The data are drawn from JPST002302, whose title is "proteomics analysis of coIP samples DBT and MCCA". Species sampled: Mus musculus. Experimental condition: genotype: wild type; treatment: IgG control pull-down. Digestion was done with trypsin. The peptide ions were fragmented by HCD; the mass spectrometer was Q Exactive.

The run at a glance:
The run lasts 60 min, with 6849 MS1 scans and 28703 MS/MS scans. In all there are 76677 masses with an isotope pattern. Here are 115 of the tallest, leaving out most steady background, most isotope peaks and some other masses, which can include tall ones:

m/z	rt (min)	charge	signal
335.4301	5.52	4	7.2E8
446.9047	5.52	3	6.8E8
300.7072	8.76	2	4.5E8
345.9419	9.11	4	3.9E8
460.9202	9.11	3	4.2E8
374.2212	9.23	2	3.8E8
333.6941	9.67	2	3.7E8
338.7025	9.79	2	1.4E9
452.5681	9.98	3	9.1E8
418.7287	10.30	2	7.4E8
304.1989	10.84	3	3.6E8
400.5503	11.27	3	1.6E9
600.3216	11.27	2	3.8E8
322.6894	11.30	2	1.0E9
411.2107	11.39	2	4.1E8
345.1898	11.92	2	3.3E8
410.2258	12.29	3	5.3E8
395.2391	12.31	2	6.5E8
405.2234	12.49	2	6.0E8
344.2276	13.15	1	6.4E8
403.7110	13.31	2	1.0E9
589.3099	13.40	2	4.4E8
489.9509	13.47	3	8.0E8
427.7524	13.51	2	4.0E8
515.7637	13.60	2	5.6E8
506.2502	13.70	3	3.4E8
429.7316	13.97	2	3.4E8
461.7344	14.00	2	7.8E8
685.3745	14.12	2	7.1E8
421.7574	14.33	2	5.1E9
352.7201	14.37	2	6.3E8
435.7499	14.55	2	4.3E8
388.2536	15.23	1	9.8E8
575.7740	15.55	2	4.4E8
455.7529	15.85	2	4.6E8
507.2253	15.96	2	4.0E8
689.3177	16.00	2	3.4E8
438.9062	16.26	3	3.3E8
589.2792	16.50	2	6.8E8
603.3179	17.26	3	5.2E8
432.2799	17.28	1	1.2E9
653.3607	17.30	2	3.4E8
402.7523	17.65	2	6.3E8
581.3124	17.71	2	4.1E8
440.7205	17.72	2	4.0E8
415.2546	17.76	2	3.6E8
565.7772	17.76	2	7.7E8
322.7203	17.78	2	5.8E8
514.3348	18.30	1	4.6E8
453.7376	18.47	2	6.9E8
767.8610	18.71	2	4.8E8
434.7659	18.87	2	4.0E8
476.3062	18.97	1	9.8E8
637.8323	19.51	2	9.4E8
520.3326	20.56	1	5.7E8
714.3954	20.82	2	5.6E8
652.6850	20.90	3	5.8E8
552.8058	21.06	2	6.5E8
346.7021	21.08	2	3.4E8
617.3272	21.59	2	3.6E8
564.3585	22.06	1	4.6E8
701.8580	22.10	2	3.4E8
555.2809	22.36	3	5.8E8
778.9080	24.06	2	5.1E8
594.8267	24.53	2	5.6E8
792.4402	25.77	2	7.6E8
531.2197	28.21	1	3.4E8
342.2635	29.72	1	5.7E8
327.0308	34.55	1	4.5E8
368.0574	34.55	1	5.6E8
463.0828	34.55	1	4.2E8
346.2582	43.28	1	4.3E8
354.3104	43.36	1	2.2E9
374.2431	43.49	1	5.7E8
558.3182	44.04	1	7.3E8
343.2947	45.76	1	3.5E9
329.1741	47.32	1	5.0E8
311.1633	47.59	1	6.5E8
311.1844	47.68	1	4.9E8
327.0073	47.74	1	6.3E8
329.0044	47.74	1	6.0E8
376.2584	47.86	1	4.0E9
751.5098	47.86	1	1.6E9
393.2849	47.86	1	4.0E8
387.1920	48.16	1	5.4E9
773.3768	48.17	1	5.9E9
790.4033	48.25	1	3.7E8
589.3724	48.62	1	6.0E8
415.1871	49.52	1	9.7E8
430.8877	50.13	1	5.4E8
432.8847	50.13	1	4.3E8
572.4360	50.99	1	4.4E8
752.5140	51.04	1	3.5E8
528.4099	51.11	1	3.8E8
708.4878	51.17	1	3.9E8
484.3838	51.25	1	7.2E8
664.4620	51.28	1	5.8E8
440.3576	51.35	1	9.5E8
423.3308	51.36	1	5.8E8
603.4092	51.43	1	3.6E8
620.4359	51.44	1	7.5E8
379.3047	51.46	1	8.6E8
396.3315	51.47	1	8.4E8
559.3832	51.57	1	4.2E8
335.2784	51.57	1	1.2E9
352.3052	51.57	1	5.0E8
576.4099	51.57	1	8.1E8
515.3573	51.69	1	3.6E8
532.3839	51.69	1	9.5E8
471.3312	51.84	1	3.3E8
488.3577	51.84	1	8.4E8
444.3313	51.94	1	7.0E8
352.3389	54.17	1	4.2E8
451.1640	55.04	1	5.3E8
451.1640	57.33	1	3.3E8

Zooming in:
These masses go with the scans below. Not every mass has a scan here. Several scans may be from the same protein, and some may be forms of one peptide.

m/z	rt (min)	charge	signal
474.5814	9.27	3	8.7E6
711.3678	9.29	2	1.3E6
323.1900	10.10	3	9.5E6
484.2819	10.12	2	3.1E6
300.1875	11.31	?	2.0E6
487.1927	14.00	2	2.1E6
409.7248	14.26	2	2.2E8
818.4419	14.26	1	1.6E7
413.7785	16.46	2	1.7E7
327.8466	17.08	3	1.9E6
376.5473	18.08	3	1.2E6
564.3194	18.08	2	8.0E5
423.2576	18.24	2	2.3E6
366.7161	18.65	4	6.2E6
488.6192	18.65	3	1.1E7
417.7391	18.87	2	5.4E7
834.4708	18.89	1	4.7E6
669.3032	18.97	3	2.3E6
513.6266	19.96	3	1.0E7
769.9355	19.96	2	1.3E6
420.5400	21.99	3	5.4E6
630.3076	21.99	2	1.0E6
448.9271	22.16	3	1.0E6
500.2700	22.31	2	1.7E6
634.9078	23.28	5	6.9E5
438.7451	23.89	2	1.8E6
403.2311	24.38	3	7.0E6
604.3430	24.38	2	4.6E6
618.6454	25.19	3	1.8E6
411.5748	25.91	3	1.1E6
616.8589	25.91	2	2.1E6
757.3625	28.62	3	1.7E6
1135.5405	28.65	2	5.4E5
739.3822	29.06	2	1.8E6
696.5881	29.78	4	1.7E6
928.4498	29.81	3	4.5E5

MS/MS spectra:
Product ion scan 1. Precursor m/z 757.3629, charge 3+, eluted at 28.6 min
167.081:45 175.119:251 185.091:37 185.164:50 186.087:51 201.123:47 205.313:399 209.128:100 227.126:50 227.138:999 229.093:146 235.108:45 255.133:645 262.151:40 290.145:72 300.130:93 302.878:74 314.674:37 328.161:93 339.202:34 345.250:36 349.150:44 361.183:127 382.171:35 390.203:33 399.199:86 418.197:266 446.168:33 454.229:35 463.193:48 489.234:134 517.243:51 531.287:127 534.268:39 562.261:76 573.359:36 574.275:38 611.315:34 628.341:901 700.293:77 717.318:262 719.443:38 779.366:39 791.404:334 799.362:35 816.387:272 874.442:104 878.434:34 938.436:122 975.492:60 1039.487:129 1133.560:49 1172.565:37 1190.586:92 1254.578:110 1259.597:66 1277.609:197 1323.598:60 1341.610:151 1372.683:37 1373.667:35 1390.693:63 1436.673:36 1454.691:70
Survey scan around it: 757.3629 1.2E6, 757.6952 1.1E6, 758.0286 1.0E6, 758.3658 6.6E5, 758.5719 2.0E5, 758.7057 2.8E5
Leading candidate: [Delta:H(2)C(2)]-DLYANNVLSGGTTM[Oxidation]YPGIADR (85%)
Source protein: Actin, aortic smooth muscle (Acta2, P62737) (or a close relative)
Peak labels:
a_2: 227.14
y_6: 628.34
b_2: 255.13
y_7: 791.40
b_7: 816.39
b_3: 418.20
b_6: 717.32
y_1: 175.12
y_13-CH4SO: 1277.61
y_13: 1341.61
NN internal: 229.09
b_4: 489.23
y_9: 1039.49
y_3: 361.18
y_5: 531.29
y_8: 938.44
y_12: 1254.58
y_8-CH4SO: 874.44
NNV internal: 328.16
ANN internal: 300.13
y_12-CH4SO: 1190.59
ANNV internal: 399.20
b_6-NH3: 700.29
y_10-NH3++: 562.26
y_2: 290.15
y_14: 1454.69
y_14-CH4SO: 1390.69
y_13-H2O: 1323.60
y_9-CH4SO: 975.49
AN internal: 186.09
y_11-CH4SO: 1133.56
YANN internal: 463.19
LS internal: 201.12
YA internal: 235.11
YAN internal: 349.15
y_6++: 314.67
y_14-H2O: 1436.67
b_7-NH3: 799.36
PGIAD internal: 454.23
y_6-NH3: 611.32
PGIA internal: 339.20
a_3: 390.20

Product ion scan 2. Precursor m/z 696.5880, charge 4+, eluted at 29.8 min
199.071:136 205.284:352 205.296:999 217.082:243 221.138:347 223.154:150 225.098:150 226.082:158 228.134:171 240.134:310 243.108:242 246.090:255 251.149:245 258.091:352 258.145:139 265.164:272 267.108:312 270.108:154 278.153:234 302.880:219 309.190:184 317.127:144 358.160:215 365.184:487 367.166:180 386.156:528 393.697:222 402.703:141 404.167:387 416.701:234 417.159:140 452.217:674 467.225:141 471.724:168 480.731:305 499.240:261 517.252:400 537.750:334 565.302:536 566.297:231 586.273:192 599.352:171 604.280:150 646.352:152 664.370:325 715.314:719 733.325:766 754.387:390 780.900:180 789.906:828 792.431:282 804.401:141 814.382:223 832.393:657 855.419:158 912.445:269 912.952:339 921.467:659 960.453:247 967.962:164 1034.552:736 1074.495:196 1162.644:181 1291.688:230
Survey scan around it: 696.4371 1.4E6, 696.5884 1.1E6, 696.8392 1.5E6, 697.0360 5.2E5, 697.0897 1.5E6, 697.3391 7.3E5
Leading candidate: EHHLSEVQNMASEEKLEQVLSSMK (99%)
Source protein: Isocitrate dehydrogenase [NAD] subunit, mitochondrial (Idh3b, Q91VA7)
Peak labels:
y_14++: 789.91
b_6: 733.33
y_9: 1034.55
b_6-H2O: 715.31
y_4: 452.22
y_8: 921.47
b_7: 832.39
y_5: 565.30
b_3-H2O: 386.16
y_3: 365.18
b_4: 517.25
y_13++: 754.39
b_3: 404.17
y_16++ 13C: 912.95
b_9++: 537.75
y_6: 664.37
b_2: 267.11
EK-H2O internal: 240.13
b_8++: 480.73
y_7: 792.43
y_16++: 912.45
b_4-H2O: 499.24
NM internal: 246.09
b_8: 960.45
HL internal: 251.15
SE internal: 217.08
QN internal: 243.11
b_7++: 416.70
y_2: 278.15
y_11: 1291.69
b_7-H2O: 814.38
b_6-H2O++: 358.16
b_9: 1074.50
b_5-H2O: 586.27
y_10: 1162.64
y_14-H2O++: 780.90
b_6++: 367.17
VQ internal: 228.13
b_8-H2O++: 471.72
y_17-NH3++: 967.96
y_15++: 855.42
y_11++: 646.35
HL-CO internal: 223.15
b_5: 604.28
NMA internal: 317.13
HLSE internal: 467.23
a_7: 804.40
ASEE internal: 417.16
EK internal: 258.15
SE-H2O internal: 199.07

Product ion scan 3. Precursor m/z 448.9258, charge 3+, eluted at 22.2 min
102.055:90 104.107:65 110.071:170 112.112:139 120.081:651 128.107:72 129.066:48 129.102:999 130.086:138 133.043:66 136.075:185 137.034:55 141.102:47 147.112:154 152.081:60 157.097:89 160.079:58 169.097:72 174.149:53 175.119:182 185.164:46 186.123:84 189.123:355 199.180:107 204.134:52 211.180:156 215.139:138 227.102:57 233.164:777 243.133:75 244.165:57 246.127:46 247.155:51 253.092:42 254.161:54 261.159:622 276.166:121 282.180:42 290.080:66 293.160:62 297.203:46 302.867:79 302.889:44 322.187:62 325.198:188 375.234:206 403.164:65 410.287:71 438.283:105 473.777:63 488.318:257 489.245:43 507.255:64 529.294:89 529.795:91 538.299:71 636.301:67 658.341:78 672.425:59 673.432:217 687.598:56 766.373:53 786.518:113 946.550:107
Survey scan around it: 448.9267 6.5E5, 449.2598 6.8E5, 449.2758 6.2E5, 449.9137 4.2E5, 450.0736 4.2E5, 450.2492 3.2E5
Leading candidate: GVIEC[Carbamidomethyl]LK[Carbamidomethyl]IVTR (90%)
Source protein: Isocitrate dehydrogenase [NAD] subunit, mitochondrial (Idh3b, Q91VA7)
Peak labels:
a_2: 129.10
y_4: 488.32
y_5: 673.43
y_3: 375.23
y_1: 175.12
y_2: 276.17
y_6: 786.52
y_7: 946.55
y_8-H2O++ 13C: 529.80
imm E: 102.06
b_2: 157.10
y_8-H2O++: 529.29
y_8++: 538.30
imm C(cam): 133.04
IEC[Carbamidomethyl] internal: 403.16
y_7++: 473.78

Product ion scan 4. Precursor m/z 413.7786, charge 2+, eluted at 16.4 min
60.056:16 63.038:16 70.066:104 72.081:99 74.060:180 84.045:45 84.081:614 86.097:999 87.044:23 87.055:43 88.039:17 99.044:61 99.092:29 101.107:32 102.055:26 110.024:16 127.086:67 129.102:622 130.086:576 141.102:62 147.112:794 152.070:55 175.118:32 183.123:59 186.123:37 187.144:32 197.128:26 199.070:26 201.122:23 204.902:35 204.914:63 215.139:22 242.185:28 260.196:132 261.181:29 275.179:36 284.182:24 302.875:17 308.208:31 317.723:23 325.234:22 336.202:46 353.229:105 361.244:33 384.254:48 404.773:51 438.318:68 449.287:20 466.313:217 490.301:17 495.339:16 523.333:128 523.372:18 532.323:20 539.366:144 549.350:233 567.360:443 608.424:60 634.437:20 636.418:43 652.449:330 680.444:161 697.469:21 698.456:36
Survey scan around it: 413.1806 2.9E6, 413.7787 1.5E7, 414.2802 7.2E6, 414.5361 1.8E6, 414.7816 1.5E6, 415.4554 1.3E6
Leading candidate: [Delta:H(2)C(2)]-RGILTLK (85%)
Source protein: Actin, aortic smooth muscle (Acta2, P62737) (or a close relative)
Peak labels:
imm L/I: 86.10
y_1: 147.11
y_1-H2O: 129.10
imm K-NH3: 84.08
y_1-NH3: 130.09
b_5: 567.36
a_6: 652.45
b_5-H2O: 549.35
b_4: 466.31
imm T: 74.06
b_6: 680.44
a_5: 539.37
y_2: 260.20
b_3: 353.23
a_4: 438.32
b_1: 183.12
precursor-H2O++: 404.77
b_3-NH3: 336.20
b_5-H2O++: 275.18
y_3: 361.24
LT-CO internal: 187.14
imm K: 101.11
y_2-H2O: 242.19
LT-H2O internal: 197.13
b_5++: 284.18
LT internal: 215.14
a_3: 325.23
b_4-NH3: 449.29

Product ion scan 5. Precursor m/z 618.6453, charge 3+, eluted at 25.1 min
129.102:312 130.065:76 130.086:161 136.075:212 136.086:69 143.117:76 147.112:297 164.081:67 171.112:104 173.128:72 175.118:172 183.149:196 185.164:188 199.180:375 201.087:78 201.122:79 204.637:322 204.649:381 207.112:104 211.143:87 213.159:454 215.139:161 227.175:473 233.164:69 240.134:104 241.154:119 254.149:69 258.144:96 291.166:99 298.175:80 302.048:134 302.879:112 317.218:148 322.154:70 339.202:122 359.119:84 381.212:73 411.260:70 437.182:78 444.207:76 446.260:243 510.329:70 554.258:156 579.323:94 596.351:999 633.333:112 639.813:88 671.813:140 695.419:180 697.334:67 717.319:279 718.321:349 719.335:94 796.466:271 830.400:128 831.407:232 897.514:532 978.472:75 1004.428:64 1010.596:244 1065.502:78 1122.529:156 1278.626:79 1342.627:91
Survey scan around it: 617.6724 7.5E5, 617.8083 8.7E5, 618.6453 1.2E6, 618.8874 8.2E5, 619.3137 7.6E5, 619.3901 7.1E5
Leading candidate: [Delta:H(2)C(2)]-HLNLEYHSSMIADAVK (40%)
Source protein: Isocitrate dehydrogenase [NAD] subunit, mitochondrial (Idh3b, Q91VA7), if the peptide is right
Peak labels:
y_1-H2O: 129.10
y_1: 147.11
imm Y: 136.08
y_1-NH3: 130.09
b_9++: 554.26
y_3: 317.22
b_5: 633.33
a_1: 136.09
b_1: 164.08

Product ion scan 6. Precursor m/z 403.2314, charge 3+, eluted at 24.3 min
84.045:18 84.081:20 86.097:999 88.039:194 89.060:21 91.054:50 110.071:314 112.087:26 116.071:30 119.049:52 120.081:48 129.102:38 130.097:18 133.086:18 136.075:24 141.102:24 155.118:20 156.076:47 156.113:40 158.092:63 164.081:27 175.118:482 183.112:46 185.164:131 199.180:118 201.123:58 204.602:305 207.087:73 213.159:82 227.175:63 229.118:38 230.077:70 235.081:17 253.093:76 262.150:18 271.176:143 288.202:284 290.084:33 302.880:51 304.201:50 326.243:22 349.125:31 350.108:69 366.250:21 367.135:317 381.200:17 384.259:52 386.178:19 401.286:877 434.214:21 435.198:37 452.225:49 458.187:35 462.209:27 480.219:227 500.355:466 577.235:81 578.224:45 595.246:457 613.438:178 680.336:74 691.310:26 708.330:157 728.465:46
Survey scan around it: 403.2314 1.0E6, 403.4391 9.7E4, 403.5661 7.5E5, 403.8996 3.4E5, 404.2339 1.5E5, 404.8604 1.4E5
Leading candidate: HN[Deamidated]NLDLVIIR (95%)
Source protein: Isocitrate dehydrogenase [NAD] subunit, mitochondrial (Idh3b, Q91VA7)
Peak labels:
imm L/I: 86.10
y_3: 401.29
y_1: 175.12
y_4: 500.36
b_5: 595.25
b_3: 367.14
imm H: 110.07
y_2: 288.20
b_4: 480.22
imm D: 88.04
y_5: 613.44
b_6: 708.33
y_2-NH3: 271.18
LV-CO internal: 185.16
II-CO internal: 199.18
LV internal: 213.16
b_5-H2O: 577.24
b_2: 253.09
a_6: 680.34
N[Deamidated]N internal: 230.08
b_3-NH3: 350.11
II internal: 227.18
y_1-NH3: 158.09
LD-CO internal: 201.12
y_3-NH3: 384.26
a_4: 452.23
y_6: 728.47
b_5-NH3: 578.22
LD internal: 229.12
N[Deamidated]NLD internal: 458.19
b_3-H2O: 349.13
b_4-H2O: 462.21
imm R-NH3: 112.09
b_6-NH3: 691.31
LVI internal: 326.24
b_2-H2O: 235.08

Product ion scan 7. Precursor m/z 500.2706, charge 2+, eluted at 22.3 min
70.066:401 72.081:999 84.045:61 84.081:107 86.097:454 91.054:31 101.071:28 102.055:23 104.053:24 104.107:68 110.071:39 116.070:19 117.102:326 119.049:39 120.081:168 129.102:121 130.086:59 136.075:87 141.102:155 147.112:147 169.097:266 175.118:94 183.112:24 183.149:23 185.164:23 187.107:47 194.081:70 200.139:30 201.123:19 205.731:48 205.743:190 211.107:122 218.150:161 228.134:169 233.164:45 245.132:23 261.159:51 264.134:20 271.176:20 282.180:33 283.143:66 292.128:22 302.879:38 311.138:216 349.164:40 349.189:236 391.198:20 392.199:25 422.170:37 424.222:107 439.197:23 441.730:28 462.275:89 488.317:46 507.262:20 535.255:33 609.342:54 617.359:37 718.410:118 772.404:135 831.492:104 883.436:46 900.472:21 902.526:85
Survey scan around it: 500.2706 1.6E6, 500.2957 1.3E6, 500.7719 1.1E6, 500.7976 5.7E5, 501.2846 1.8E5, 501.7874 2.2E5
Leading candidate: VQYFIMAK (99%)
Source protein: Laforin (Epm2a, Q9WUA5)
Peak labels:
imm V: 72.08
imm L/I: 86.10
y_3: 349.19
YF internal: 311.14
b_2: 228.13
imm F: 120.08
y_2: 218.15
y_1: 147.11
y_6: 772.40
b_2-NH3: 211.11
y_1-H2O: 129.10
imm K-NH3: 84.08
YFI internal: 424.22
y_4: 462.28
imm Y: 136.08
YF-CO internal: 283.14
imm Q-NH3: 84.05
y_1-NH3: 130.09
y_5: 609.34
FI internal: 261.16
y_7-NH3: 883.44
FI-CO internal: 233.16
a_2: 200.14
imm Q: 101.07
FIM internal: 392.20
imm M: 104.05
IM internal: 245.13
QYF internal: 439.20
QY internal: 292.13
y_7: 900.47
b_3: 391.20
QY-CO internal: 264.13
y_2-NH3: 201.12

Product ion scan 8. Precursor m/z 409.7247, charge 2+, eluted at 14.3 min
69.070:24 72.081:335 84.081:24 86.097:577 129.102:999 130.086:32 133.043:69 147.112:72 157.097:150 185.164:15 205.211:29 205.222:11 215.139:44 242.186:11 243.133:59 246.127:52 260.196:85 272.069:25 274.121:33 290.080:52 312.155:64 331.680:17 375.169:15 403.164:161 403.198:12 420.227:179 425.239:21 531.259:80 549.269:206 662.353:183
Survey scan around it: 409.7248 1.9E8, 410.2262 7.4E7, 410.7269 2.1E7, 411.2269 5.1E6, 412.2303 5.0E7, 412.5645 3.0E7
Against scan 3, this peptide measures about 526.32 Da lighter. The peaks in common include scan 3's b_2. Shifted by that mass: that scan's y_5 to 147.11 (y_1 here), y_6 to 260.20 (y_2 here), y_7 to 420.23 (y_3 here).
Leading candidate: GVIEC[Carbamidomethyl]LK (99%)
Source protein: Isocitrate dehydrogenase [NAD] subunit, mitochondrial (Idh3b, Q91VA7)
Peak labels:
a_2: 129.10
imm L/I: 86.10
imm V: 72.08
y_4: 549.27
y_5: 662.35
y_3: 420.23
IEC[Carbamidomethyl] internal: 403.16
b_2: 157.10
y_2: 260.20
y_4-H2O: 531.26
y_1: 147.11
imm C(cam): 133.04
IE internal: 243.13
C[Carbamidomethyl]L-CO internal: 246.13
EC[Carbamidomethyl] internal: 290.08
IE-CO internal: 215.14
C[Carbamidomethyl]L internal: 274.12
y_1-NH3: 130.09
EC[Carbamidomethyl]-H2O internal: 272.07
imm K-NH3: 84.08
y_5++: 331.68
y_3-NH3: 403.20
a_3: 242.19

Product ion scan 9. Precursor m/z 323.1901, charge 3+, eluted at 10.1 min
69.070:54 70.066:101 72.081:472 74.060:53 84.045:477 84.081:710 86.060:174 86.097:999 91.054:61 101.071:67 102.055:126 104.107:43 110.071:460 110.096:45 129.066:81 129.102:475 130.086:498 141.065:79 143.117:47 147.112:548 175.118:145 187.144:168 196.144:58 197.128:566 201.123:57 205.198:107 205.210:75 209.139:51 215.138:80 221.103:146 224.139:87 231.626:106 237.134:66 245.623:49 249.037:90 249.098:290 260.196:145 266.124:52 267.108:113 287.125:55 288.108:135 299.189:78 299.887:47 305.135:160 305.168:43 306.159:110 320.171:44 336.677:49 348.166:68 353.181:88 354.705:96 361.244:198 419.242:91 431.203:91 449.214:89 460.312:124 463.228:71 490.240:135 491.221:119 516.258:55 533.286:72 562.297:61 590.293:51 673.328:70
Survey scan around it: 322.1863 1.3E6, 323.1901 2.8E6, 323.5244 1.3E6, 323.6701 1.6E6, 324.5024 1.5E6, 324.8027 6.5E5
Leading candidate: QLEHVTIK (99%)
Source protein: Laforin (Epm2a, Q9WUA5)
Peak labels:
imm L/I: 86.10
imm K-NH3: 84.08
TI-H2O internal: 197.13
y_1: 147.11
y_1-NH3: 130.09
imm E-H2O: 84.05
y_1-H2O: 129.10
imm V: 72.08
imm H: 110.07
EH-H2O internal: 249.10
y_3: 361.24
TI-CO internal: 187.14
y_2: 260.20
b_4-H2O: 490.24
imm E: 102.06
y_4: 460.31
b_4-NH3: 491.22
EH internal: 267.11
y_6-H2O++: 354.71
b_3-H2O: 353.18
b_2-H2O: 224.14
TI internal: 215.14
y_5++: 299.19
a_1: 101.07
HV internal: 237.13
VT internal: 201.12
y_1++: 74.06
HV-CO internal: 209.14
b_5-NH3: 590.29
b_4-H2O++: 245.62

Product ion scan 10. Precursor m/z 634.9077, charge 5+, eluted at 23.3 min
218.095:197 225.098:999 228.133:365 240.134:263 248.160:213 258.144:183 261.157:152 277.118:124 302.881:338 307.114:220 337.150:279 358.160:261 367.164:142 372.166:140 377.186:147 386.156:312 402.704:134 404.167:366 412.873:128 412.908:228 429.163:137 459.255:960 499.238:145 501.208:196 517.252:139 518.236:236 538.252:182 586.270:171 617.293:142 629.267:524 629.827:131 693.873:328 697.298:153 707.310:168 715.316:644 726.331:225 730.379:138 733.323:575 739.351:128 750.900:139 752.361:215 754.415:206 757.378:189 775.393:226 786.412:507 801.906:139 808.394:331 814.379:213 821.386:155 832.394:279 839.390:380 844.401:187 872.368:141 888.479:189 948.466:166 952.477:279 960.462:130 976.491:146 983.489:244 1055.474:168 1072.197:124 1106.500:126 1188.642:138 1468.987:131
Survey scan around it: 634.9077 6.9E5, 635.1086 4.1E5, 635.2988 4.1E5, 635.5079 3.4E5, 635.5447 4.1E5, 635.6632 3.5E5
Compared with scan 2, this peptide measures about 387.18 Da heavier. The peaks in common include scan 2's b_3, b_4, b_6, b_6++, b_7 and b_8. Moved by the same mass, divided by the ion's charge: that scan's y_3 to 752.36 (y_6 here), y_4 to 839.39 (y_7 here), y_5 to 952.48 (y_8 here), y_14++ to 983.49 (y_17++ here).
Leading candidate: EHHLSEVQNMASEEKLEQVLSSM[Oxidation]KENK (90%)
Source protein: Isocitrate dehydrogenase [NAD] subunit, mitochondrial (Idh3b, Q91VA7)
Peak labels:
b_6-H2O: 715.32
b_6: 733.32
y_7: 839.39
b_3: 404.17
b_3-H2O: 386.16
b_7: 832.39
y_8: 952.48
b_6-H2O++: 358.16
y_17++: 983.49
y_7-CH4SO: 775.39
y_6: 752.36
b_7-H2O: 814.38
y_8-CH4SO: 888.48
b_5-H2O: 586.27
y_7-H2O: 821.39
y_2: 261.16
b_4-H2O: 499.24
b_6++: 367.16
b_4: 517.25
b_8: 960.46

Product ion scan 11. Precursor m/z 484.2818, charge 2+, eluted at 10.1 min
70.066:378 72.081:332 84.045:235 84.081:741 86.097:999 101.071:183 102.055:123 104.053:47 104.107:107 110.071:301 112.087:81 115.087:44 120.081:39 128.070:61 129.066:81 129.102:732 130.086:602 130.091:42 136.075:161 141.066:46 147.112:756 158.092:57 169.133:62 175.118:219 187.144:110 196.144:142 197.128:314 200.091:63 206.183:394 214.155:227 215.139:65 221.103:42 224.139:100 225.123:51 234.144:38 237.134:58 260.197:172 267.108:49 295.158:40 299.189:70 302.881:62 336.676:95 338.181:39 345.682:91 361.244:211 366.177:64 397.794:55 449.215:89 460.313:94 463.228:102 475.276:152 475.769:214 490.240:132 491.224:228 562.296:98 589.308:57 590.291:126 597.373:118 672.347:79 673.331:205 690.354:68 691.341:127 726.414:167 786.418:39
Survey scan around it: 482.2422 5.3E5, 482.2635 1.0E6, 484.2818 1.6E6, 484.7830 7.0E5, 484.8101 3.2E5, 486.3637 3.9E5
Same neutral mass as scan 9, at another charge and at about the same time. Recurring here: that scan's y_1, y_2, y_3, y_4 and y_5++.
Leading candidate: QLEHVTIK (99%)
Source protein: Laforin (Epm2a, Q9WUA5)
Peak labels:
imm L/I: 86.10
y_1: 147.11
imm K-NH3: 84.08
y_1-H2O: 129.10
y_1-NH3: 130.09
imm V: 72.08
TI-H2O internal: 197.13
imm H: 110.07
imm E-H2O: 84.05
b_4-NH3: 491.22
a_2: 214.16
precursor-NH3++: 475.77
y_3: 361.24
a_1: 101.07
y_2: 260.20
y_6: 726.41
precursor-H2O++: 475.28
b_4-H2O: 490.24
b_6-NH3: 691.34
b_5-NH3: 590.29
imm E: 102.06
y_5: 597.37
TI-CO internal: 187.14
b_2-H2O: 224.14
y_4: 460.31
b_6-H2O++: 345.68
y_5++: 299.19
b_6-H2O: 690.35
TI internal: 215.14
EHV internal: 366.18
HV internal: 237.13
b_5-H2O: 589.31
b_2-NH3: 225.12
EH internal: 267.11
b_5-H2O++: 295.16
HVT internal: 338.18

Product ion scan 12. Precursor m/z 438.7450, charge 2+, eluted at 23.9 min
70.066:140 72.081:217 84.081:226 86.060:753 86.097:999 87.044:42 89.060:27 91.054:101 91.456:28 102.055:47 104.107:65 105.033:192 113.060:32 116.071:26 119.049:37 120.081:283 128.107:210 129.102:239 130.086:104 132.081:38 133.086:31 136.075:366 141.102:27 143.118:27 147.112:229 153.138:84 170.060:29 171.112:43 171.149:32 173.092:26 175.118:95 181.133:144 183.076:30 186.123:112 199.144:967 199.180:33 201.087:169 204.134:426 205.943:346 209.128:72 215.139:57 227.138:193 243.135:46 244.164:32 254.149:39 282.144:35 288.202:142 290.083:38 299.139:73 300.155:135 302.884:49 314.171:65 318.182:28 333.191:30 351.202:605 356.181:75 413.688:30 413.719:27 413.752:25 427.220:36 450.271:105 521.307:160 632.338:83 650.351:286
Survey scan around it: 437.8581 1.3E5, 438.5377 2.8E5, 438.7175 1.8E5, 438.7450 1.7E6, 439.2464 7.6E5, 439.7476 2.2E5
Leading candidate: [Acetyl]-ALEAVFGK (85%)
Source protein: RNA binding motif protein, X-linked-like-1 (Rbmxl1, Q91VM5) (or a close relative)
Peak labels:
imm L/I: 86.10
a_2: 199.14
a_1: 86.06
y_3: 351.20
y_2: 204.13
y_6: 650.35
imm F: 120.08
y_1-H2O: 129.10
y_1: 147.11
imm K-NH3: 84.08
imm V: 72.08
b_2: 227.14
EA internal: 201.09
y_5: 521.31
EAV internal: 300.16
y_2-H2O: 186.12
y_4: 450.27
y_1-NH3: 130.09
y_6-H2O: 632.34
b_3: 356.18
b_2-H2O: 209.13
LEA internal: 314.17
LE-CO internal: 215.14
imm E: 102.06
LE internal: 243.14
AV internal: 171.11
b_4: 427.22
EAV-H2O internal: 282.14
EA-H2O internal: 183.08
y_3-H2O: 333.19
AVF internal: 318.18
AV-CO internal: 143.12
EA-CO internal: 173.09

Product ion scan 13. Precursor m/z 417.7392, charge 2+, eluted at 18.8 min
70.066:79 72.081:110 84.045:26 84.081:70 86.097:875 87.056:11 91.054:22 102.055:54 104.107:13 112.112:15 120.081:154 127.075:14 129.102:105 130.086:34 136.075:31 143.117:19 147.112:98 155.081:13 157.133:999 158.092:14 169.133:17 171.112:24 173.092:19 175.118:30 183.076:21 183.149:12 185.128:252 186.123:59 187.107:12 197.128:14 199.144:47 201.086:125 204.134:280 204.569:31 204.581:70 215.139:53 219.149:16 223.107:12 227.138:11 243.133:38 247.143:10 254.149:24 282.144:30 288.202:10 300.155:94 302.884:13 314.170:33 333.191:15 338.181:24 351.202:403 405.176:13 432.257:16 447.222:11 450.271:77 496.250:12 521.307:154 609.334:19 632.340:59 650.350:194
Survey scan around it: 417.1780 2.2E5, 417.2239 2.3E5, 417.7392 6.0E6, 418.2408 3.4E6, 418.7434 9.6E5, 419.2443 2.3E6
Compared with scan 12, this peptide measures about 42.01 Da lighter. The peaks in common include that scan's y_1, y_2, y_3, y_4, y_5 and y_6. Moved by the same mass: scan 12's b_2 to 185.13, b_3 to 314.17.
Leading candidate: ALEAVFGK (99%)
Source protein: RNA binding motif protein, X-linked-like-1 (Rbmxl1, Q91VM5) (or a close relative)
Peak labels:
a_2: 157.13
imm L/I: 86.10
y_3: 351.20
y_2: 204.13
b_2: 185.13
y_6: 650.35
y_5: 521.31
imm F: 120.08
EA internal: 201.09
imm V: 72.08
y_1-H2O: 129.10
y_1: 147.11
EAV internal: 300.16
y_4: 450.27
imm K-NH3: 84.08
y_2-H2O: 186.12
y_6-H2O: 632.34
imm E: 102.06
LE-CO internal: 215.14
LE internal: 243.13
y_1-NH3: 130.09
b_3: 314.17
EAV-H2O internal: 282.14
imm E-H2O: 84.05
AV internal: 171.11
EA-H2O internal: 183.08
EA-CO internal: 173.09
AV-CO internal: 143.12
VF-CO internal: 219.15
y_4-H2O: 432.26
y_3-H2O: 333.19
y_2-NH3: 187.11
EAVF internal: 447.22
VF internal: 247.14

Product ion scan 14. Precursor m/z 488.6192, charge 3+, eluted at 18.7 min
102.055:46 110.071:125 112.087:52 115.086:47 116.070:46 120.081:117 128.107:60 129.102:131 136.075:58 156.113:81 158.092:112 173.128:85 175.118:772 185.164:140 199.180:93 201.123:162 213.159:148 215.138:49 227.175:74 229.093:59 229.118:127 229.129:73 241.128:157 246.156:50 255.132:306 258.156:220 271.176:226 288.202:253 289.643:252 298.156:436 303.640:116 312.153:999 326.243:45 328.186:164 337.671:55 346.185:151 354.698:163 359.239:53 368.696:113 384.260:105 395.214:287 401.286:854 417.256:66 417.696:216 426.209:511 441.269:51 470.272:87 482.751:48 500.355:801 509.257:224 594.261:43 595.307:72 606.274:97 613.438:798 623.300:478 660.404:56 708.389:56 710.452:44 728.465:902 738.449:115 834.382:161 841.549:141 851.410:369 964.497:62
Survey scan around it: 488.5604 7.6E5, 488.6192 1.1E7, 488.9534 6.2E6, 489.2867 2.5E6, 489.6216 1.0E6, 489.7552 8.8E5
Against scan 6, the neutral mass is about 256.16 Da heavier. Shared peaks include scan 6's y_1, y_2, y_3, y_4, y_5 and y_6. Shifted by that mass: that scan's b_2 to 509.26 (b_4 here), b_3 to 623.30 (b_5 here), b_5 to 851.41 (b_7 here), b_6 to 964.50 (b_8 here).
Leading candidate: TRHNNLDLVIIR (99%)
Source protein: Isocitrate dehydrogenase [NAD] subunit, mitochondrial (Idh3b, Q91VA7)
Peak labels:
b_5++: 312.15
y_6: 728.47
y_3: 401.29
y_4: 500.36
y_5: 613.44
y_1: 175.12
b_7++: 426.21
b_5: 623.30
b_7: 851.41
b_4++: 255.13
b_3: 395.21
y_2: 288.20
y_2-NH3: 271.18
b_4: 509.26
b_2: 258.16
b_7-NH3++: 417.70
DLV internal: 328.19
LD-CO internal: 201.12
b_7-NH3: 834.38
b_2-NH3: 241.13
LV internal: 213.16
y_7: 841.55
LV-CO internal: 185.16
LD internal: 229.12
imm H: 110.07
b_5-NH3++: 303.64
b_6++: 368.70
y_1-NH3: 158.09
y_3-NH3: 384.26
b_5-NH3: 606.27
II-CO internal: 199.18
II internal: 227.18
a_5: 595.31
b_8: 964.50
NN internal: 229.09
imm R-NH3: 112.09
LDLV internal: 441.27
b_8++: 482.75
LVI internal: 326.24
y_6-H2O: 710.45

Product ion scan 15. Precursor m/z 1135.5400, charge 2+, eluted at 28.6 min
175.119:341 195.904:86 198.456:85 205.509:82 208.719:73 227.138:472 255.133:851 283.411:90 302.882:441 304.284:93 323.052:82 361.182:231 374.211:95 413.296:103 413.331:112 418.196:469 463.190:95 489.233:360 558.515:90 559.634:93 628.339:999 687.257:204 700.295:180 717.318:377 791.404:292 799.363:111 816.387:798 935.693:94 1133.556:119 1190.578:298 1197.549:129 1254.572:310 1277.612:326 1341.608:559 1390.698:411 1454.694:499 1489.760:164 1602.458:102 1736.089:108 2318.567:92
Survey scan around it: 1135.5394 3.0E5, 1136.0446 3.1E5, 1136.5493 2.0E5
The same neutral mass as scan 1, at another charge and at about the same time. Recurring here: that scan's b_7, y_1, y_3, y_6, y_7, y_12, y_13 and y_14.
Leading candidate: [Delta:H(2)C(2)]-DLYANNVLSGGTTM[Oxidation]YPGIADR (85%)
Source protein: Actin, aortic smooth muscle (Acta2, P62737) (or a close relative)
Peak labels:
y_6: 628.34
b_2: 255.13
b_7: 816.39
y_13: 1341.61
y_14: 1454.69
a_2: 227.14
b_3: 418.20
y_14-CH4SO: 1390.70
b_6: 717.32
b_4: 489.23
y_1: 175.12
y_13-CH4SO: 1277.61
y_12: 1254.57
y_12-CH4SO: 1190.58
y_7: 791.40
y_3: 361.18
b_6-NH3: 700.30
y_15-CH4SO: 1489.76
y_11: 1197.55
y_11-CH4SO: 1133.56
b_7-NH3: 799.36
YANN internal: 463.19

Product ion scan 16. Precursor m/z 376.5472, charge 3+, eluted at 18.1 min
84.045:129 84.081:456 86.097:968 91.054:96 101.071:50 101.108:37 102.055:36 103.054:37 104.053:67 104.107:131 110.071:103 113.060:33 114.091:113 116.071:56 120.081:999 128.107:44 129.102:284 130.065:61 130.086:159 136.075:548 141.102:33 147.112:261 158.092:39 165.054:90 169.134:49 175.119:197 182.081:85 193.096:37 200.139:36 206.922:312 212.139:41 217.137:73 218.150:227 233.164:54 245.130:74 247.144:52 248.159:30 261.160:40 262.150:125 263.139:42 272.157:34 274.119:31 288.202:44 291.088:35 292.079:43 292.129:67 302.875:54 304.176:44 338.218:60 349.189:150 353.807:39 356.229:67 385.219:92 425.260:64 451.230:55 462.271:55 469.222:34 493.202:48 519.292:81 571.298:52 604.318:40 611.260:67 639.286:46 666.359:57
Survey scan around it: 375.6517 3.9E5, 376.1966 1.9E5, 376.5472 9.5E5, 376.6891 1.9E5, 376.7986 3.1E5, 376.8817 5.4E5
Against scan 7, this peptide measures about 128.09 Da heavier. Shared peaks include scan 7's y_1, y_2, y_3 and y_4. Shifted by that mass: that scan's b_2 to 356.23 (b_3 here), b_3 to 519.29 (b_4 here).
Leading candidate: KVQYFIMAK (99%)
Source protein: Laforin (Epm2a, Q9WUA5)
Peak labels:
imm F: 120.08
imm L/I: 86.10
imm Y: 136.08
imm K-NH3: 84.08
y_1-H2O: 129.10
y_1: 147.11
y_2: 218.15
y_1-NH3: 130.09
y_3: 349.19
imm Q-NH3: 84.05
b_4: 519.29
IM internal: 245.13
IM-CO internal: 217.14
imm M: 104.05
QY internal: 292.13
b_3: 356.23
b_3-H2O: 338.22
b_5: 666.36
y_4: 462.27
FI-CO internal: 233.16
imm Q: 101.07
FI internal: 261.16
a_1: 101.11
y_2-H2O: 200.14

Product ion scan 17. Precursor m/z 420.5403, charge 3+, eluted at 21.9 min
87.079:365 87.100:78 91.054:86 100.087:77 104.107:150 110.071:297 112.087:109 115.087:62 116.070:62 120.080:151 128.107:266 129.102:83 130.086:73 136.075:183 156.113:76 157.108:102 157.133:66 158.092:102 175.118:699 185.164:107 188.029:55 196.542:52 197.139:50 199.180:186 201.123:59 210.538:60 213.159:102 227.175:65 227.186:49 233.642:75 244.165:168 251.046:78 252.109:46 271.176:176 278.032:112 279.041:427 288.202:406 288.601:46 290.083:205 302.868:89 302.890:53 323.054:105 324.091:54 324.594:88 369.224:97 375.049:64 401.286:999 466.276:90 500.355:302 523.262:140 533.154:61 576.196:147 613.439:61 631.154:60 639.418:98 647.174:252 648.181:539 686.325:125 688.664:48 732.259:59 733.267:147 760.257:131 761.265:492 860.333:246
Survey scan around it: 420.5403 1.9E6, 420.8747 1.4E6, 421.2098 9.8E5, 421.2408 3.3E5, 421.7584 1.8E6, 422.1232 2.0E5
Relative to scan 6, the neutral mass is about 51.93 Da heavier. Recurring here: scan 6's y_1, y_2, y_3, y_4 and y_5. Shifted by that mass: scan 6's b_5 to 647.17, b_6 to 760.26.
Leading candidate: HNNLDLVIIR with an iron(III) ion in place of three protons (+52.911 Da) (unlocalised) (90%)
Source protein: Isocitrate dehydrogenase [NAD] subunit, mitochondrial (Idh3b, Q91VA7)
Peak labels:
y_3: 401.29
y_1: 175.12
y_2: 288.20
y_4: 500.36
imm H: 110.07
b_5: 647.17
y_2-NH3: 271.18
b_6: 760.26
imm R-NH3: 112.09
y_1-H2O: 157.11
y_1-NH3: 158.09
y_5: 613.44
a_6: 732.26
b_5++: 324.09
b_2: 252.11

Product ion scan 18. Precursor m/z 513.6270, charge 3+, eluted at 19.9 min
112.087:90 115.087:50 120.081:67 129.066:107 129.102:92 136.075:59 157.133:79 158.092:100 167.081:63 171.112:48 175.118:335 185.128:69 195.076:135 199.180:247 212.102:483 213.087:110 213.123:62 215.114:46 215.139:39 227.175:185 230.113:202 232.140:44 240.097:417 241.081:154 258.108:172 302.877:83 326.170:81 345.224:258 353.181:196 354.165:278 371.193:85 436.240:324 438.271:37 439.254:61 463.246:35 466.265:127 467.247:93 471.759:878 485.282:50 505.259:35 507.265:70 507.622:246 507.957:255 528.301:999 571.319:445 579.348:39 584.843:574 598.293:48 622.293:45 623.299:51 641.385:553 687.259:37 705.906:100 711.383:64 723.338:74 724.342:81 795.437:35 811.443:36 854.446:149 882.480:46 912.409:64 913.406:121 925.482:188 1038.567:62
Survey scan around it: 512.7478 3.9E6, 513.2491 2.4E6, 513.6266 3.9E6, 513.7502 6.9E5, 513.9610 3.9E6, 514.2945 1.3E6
Leading candidate: QELLLAGSRPELGR (99%)
Source protein: Laforin (Epm2a, Q9WUA5)
Peak labels:
y_10++: 528.30
y_9++: 471.76
y_11++: 584.84
y_12++: 641.39
y_5: 571.32
b_2-H2O: 240.10
y_1: 175.12
y_8++: 436.24
b_3-NH3: 354.17
y_3: 345.22
precursor-H2O+++ 13C: 507.96
LL-CO internal: 199.18
precursor-H2O+++: 507.62
a_2: 230.11
b_3-H2O: 353.18
y_9-NH3: 925.48
LL internal: 227.18
b_2: 258.11
b_2-NH3: 241.08
y_8-NH3: 854.45
b_4-H2O: 466.27
AG internal: 129.07
y_13++: 705.91
y_1-NH3: 158.09
b_4-NH3: 467.25
imm R-NH3: 112.09
b_3: 371.19
LA-CO internal: 157.13
LA internal: 185.13
y_10-NH3: 1038.57
LG internal: 171.11
y_2-NH3: 215.11
y_2: 232.14
b_5-H2O: 579.35
y_9-NH3++: 463.25

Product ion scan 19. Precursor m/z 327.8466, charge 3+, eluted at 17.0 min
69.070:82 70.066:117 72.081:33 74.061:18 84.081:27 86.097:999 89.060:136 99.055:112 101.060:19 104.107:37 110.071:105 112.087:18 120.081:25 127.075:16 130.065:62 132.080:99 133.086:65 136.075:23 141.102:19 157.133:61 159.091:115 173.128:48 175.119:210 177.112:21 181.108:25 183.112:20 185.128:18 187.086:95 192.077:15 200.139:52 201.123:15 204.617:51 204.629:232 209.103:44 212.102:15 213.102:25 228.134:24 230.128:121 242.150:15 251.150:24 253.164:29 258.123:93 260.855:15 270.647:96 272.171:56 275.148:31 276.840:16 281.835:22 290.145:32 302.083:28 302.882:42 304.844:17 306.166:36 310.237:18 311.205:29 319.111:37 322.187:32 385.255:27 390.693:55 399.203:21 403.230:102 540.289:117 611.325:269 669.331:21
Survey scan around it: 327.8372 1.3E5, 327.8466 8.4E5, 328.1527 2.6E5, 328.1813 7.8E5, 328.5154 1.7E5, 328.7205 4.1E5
Leading candidate: IAWAHLDR (99%)
Source protein: Transcription elongation factor, mitochondrial (Tefm, Q5SSK3)
Peak labels:
imm L/I: 86.10
y_5: 611.33
y_1: 175.12
AW-CO internal: 230.13
y_4: 540.29
imm W: 159.09
imm H: 110.07
y_3: 403.23
y_4++: 270.65
AW internal: 258.12
a_2: 157.13
y_6-NH3++: 390.69
AH internal: 209.10
y_5++: 306.17
AHL internal: 322.19
y_2: 290.15
AH-CO internal: 181.11
HL internal: 251.15
y_6++: 399.20
b_2: 185.13
imm R-NH3: 112.09

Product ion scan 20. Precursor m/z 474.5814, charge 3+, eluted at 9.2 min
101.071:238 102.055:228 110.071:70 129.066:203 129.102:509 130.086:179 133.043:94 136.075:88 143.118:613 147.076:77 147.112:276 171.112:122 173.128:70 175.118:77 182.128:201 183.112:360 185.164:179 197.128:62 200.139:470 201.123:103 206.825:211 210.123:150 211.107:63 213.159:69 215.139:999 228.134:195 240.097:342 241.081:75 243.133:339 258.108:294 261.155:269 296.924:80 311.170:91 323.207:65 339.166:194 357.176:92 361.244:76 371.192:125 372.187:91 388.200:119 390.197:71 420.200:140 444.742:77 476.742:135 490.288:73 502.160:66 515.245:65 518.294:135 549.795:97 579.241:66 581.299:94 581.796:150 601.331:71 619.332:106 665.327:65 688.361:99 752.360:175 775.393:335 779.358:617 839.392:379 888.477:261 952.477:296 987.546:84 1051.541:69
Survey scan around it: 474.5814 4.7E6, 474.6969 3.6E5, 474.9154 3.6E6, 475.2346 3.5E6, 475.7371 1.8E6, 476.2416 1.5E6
Relative to scan 10, the neutral mass is about 1748.78 Da lighter. Shared peaks include that scan's y_2, y_6, y_7 and y_8.
Leading candidate: LEQVLSSM[Oxidation]KENK (99%)
Source protein: Isocitrate dehydrogenase [NAD] subunit, mitochondrial (Idh3b, Q91VA7)
Peak labels:
a_2: 215.14
y_1-H2O: 129.10
y_7: 839.39
b_2: 243.13
y_7-CH4SO: 775.39
y_8: 952.48
y_1: 147.11
y_2: 261.16
y_8-CH4SO: 888.48
imm Q: 101.07
imm E: 102.06
EQV-H2O internal: 339.17
y_1-NH3: 130.09
y_6: 752.36
y_10-NH3++: 581.80
y_7++: 420.20
y_4: 518.29
y_8++: 476.74
b_3: 371.19
y_7-CH4SO++: 388.20
y_6-CH4SO: 688.36
b_10++: 581.30
EQV internal: 357.18
y_3-H2O: 372.19
y_9-CH4SO: 987.55
y_8-CH4SO++: 444.74
y_3: 390.20
y_5-CH4SO: 601.33
y_9: 1051.54
y_5: 665.33

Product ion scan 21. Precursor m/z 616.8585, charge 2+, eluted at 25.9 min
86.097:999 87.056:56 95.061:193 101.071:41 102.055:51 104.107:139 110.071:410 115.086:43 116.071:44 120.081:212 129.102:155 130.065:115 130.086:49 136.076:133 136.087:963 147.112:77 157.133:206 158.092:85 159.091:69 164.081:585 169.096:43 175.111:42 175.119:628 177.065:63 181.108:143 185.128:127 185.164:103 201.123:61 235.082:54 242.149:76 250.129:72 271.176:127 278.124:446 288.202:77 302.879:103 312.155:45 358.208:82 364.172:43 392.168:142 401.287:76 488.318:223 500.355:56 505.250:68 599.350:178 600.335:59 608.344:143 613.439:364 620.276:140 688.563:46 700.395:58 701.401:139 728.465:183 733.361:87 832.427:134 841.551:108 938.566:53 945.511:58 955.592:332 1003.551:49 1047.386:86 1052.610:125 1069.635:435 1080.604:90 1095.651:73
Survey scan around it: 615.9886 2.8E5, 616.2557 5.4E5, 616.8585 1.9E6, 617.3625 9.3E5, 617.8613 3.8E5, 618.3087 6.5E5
Relative to scan 6, the neutral mass is about 25.03 Da heavier. Recurring here: that scan's y_1, y_2, y_3, y_4, y_5 and y_6. Moved by the same mass: that scan's b_2 to 278.12, b_3 to 392.17, b_4 to 505.25, b_5 to 620.28, b_6 to 733.36.
Leading candidate: [Delta:H(2)C(2)]-HNNLDLVIIR (85%)
Source protein: Isocitrate dehydrogenase [NAD] subunit, mitochondrial (Idh3b, Q91VA7)
Peak labels:
imm L/I: 86.10
a_1: 136.09
y_1: 175.12
b_1: 164.08
b_2: 278.12
y_9: 1069.64
imm H: 110.07
y_5: 613.44
y_8: 955.59
y_6: 728.47
precursor-NH3++: 608.34
b_3: 392.17
b_5: 620.28
b_7: 832.43
y_2-NH3: 271.18
y_9-NH3: 1052.61
y_7: 841.55
b_6: 733.36
y_1-NH3: 158.09
y_2: 288.20
y_3: 401.29
a_2: 250.13
b_4: 505.25
b_8: 945.51
imm N: 87.06
y_4: 500.36
y_8-NH3: 938.57
a_3: 364.17

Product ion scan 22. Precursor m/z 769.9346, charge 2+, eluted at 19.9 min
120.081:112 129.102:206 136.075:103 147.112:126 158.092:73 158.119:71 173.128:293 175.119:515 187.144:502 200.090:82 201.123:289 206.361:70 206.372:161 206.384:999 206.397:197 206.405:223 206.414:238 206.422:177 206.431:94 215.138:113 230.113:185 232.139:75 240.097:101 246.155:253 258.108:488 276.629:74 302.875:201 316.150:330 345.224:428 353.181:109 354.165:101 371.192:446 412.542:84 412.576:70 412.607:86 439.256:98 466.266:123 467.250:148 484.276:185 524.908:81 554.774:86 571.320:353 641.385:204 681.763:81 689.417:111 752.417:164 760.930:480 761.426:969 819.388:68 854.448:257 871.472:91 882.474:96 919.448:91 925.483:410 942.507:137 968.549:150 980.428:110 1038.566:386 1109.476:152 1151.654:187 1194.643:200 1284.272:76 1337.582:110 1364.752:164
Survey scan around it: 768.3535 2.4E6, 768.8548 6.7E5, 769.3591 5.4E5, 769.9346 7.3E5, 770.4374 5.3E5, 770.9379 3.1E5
The same neutral mass as scan 18, at another charge and at about the same time. Recurring here: scan 18's b_2, b_3, y_1, y_2, y_3, y_5 and y_12++.
Leading candidate: QELLLAGSRPELGR (99%)
Source protein: Laforin (Epm2a, Q9WUA5)
Peak labels:
precursor-NH3++: 761.43
y_1: 175.12
b_2: 258.11
precursor-H2O++: 760.93
b_3: 371.19
y_3: 345.22
y_9-NH3: 925.48
y_10-NH3: 1038.57
y_5: 571.32
y_8-NH3: 854.45
y_12++: 641.39
b_11: 1194.64
y_11-NH3: 1151.65
a_2: 230.11
b_4: 484.28
b_13: 1364.75
b_9: 968.55
b_4-NH3: 467.25
y_9: 942.51
b_4-H2O: 466.27
b_3-H2O: 353.18
b_2-H2O: 240.10
b_3-NH3: 354.17
y_8: 871.47
y_2: 232.14
y_1-NH3: 158.09

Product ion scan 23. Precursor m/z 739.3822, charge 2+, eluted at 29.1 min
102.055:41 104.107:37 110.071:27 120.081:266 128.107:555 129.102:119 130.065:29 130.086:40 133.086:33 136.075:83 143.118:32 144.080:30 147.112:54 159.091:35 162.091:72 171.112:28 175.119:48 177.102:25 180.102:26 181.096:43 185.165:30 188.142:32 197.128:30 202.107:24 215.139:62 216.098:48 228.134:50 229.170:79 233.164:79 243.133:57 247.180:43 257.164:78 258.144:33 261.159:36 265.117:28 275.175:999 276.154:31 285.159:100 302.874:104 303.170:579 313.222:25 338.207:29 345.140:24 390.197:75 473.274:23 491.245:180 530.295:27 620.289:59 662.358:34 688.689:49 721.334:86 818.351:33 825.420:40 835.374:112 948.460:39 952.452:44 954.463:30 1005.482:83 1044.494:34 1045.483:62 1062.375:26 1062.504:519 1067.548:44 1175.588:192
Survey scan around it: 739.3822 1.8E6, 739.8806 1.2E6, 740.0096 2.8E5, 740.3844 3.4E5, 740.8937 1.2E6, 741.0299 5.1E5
Leading candidate: [Acetyl]-LFIGGLNTETNEK (80%)
Source protein: RNA binding motif protein, X-linked-like-1 (Rbmxl1, Q91VM5) (or a close relative), if the peptide is right
Peak labels:
a_2: 275.18
b_2: 303.17
a_1: 128.11
y_10: 1062.50
imm F: 120.08
y_11: 1175.59
y_4: 491.25
y_1-H2O: 129.10
y_7: 835.37
b_2-H2O: 285.16
y_6: 721.33
y_9: 1005.48
FI-CO internal: 233.16
y_3: 390.20
y_10-NH3: 1045.48
y_5: 620.29
y_1: 147.11
LN internal: 228.13
NT internal: 216.10
imm E: 102.06
y_1-NH3: 130.09
y_8: 948.46
FI internal: 261.16
y_10-H2O: 1044.49
y_7-NH3: 818.35
y_2-H2O: 258.14
IG-CO internal: 143.12
y_2: 276.15
IG internal: 171.11
b_5: 530.30
NTE internal: 345.14
b_4: 473.27

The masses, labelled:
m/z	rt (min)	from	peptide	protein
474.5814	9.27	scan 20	LEQVLSSM[Oxidation]KENK	Idh3b
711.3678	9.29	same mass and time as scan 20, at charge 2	LEQVLSSM[Oxidation]KENK	Idh3b
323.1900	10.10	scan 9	QLEHVTIK	Epm2a
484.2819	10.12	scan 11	QLEHVTIK	Epm2a
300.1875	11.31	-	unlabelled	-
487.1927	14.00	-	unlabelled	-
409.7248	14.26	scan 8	GVIEC[Carbamidomethyl]LK	Idh3b
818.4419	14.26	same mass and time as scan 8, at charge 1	GVIEC[Carbamidomethyl]LK	Idh3b
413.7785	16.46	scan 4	[Delta:H(2)C(2)]-RGILTLK	Acta2 (or a close relative)
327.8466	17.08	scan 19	IAWAHLDR	Tefm
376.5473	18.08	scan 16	KVQYFIMAK	Epm2a
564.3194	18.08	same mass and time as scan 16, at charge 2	KVQYFIMAK	Epm2a
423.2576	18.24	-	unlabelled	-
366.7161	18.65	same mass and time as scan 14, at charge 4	TRHNNLDLVIIR	Idh3b
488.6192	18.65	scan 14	TRHNNLDLVIIR	Idh3b
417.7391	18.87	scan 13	ALEAVFGK	Rbmxl1 (or a close relative)
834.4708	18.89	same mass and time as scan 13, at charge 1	ALEAVFGK	Rbmxl1 (or a close relative)
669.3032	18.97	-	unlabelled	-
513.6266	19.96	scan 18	QELLLAGSRPELGR	Epm2a
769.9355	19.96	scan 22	QELLLAGSRPELGR	Epm2a
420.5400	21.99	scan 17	HNNLDLVIIR plus an iron(III) ion in place of three protons (+52.911 Da), site not determined	Idh3b
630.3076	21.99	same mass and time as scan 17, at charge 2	HNNLDLVIIR + an iron(III) ion in place of three protons (+52.911 Da) (site open)	Idh3b
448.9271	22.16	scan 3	GVIEC[Carbamidomethyl]LK[Carbamidomethyl]IVTR	Idh3b
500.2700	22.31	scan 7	VQYFIMAK	Epm2a
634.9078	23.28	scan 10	EHHLSEVQNMASEEKLEQVLSSM[Oxidation]KENK	Idh3b
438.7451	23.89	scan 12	[Acetyl]-ALEAVFGK	Rbmxl1 (or a close relative)
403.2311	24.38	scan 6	HN[Deamidated]NLDLVIIR	Idh3b
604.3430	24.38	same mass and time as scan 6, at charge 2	HN[Deamidated]NLDLVIIR	Idh3b
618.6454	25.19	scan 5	[Delta:H(2)C(2)]-HLNLEYHSSMIADAVK (only a guess)	Idh3b, if the peptide is right
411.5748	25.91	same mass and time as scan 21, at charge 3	[Delta:H(2)C(2)]-HNNLDLVIIR	Idh3b
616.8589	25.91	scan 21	[Delta:H(2)C(2)]-HNNLDLVIIR	Idh3b
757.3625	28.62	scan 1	[Delta:H(2)C(2)]-DLYANNVLSGGTTM[Oxidation]YPGIADR	Acta2 (or a close relative)
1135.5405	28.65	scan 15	[Delta:H(2)C(2)]-DLYANNVLSGGTTM[Oxidation]YPGIADR	Acta2 (or a close relative)
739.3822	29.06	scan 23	[Acetyl]-LFIGGLNTETNEK (uncertain)	Rbmxl1 (or a close relative), if the peptide is right
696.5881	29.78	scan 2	EHHLSEVQNMASEEKLEQVLSSMK	Idh3b
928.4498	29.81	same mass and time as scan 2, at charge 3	EHHLSEVQNMASEEKLEQVLSSMK	Idh3b

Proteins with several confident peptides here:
- Scans 1, 4 and 15: 2 peptides of Actin, aortic smooth muscle (Acta2, P62737). These scans cover residues 64-70 and 294-314 of its 377 residues. Each could also come from a close relative.
- Scans 2, 3, 6, 8, 10, 14, 17, 20 and 21: 7 peptides of Isocitrate dehydrogenase [NAD] subunit, mitochondrial (Idh3b, Q91VA7). These scans cover residues 81-107, 152-163 and 180-190 of its 384 residues. Scan 5 may belong here too.
- Scans 7, 9, 11, 16, 18 and 22: 4 peptides of Laforin (Epm2a, Q9WUA5). These scans cover residues 18-31, 171-178 and 290-298 of its 330 residues.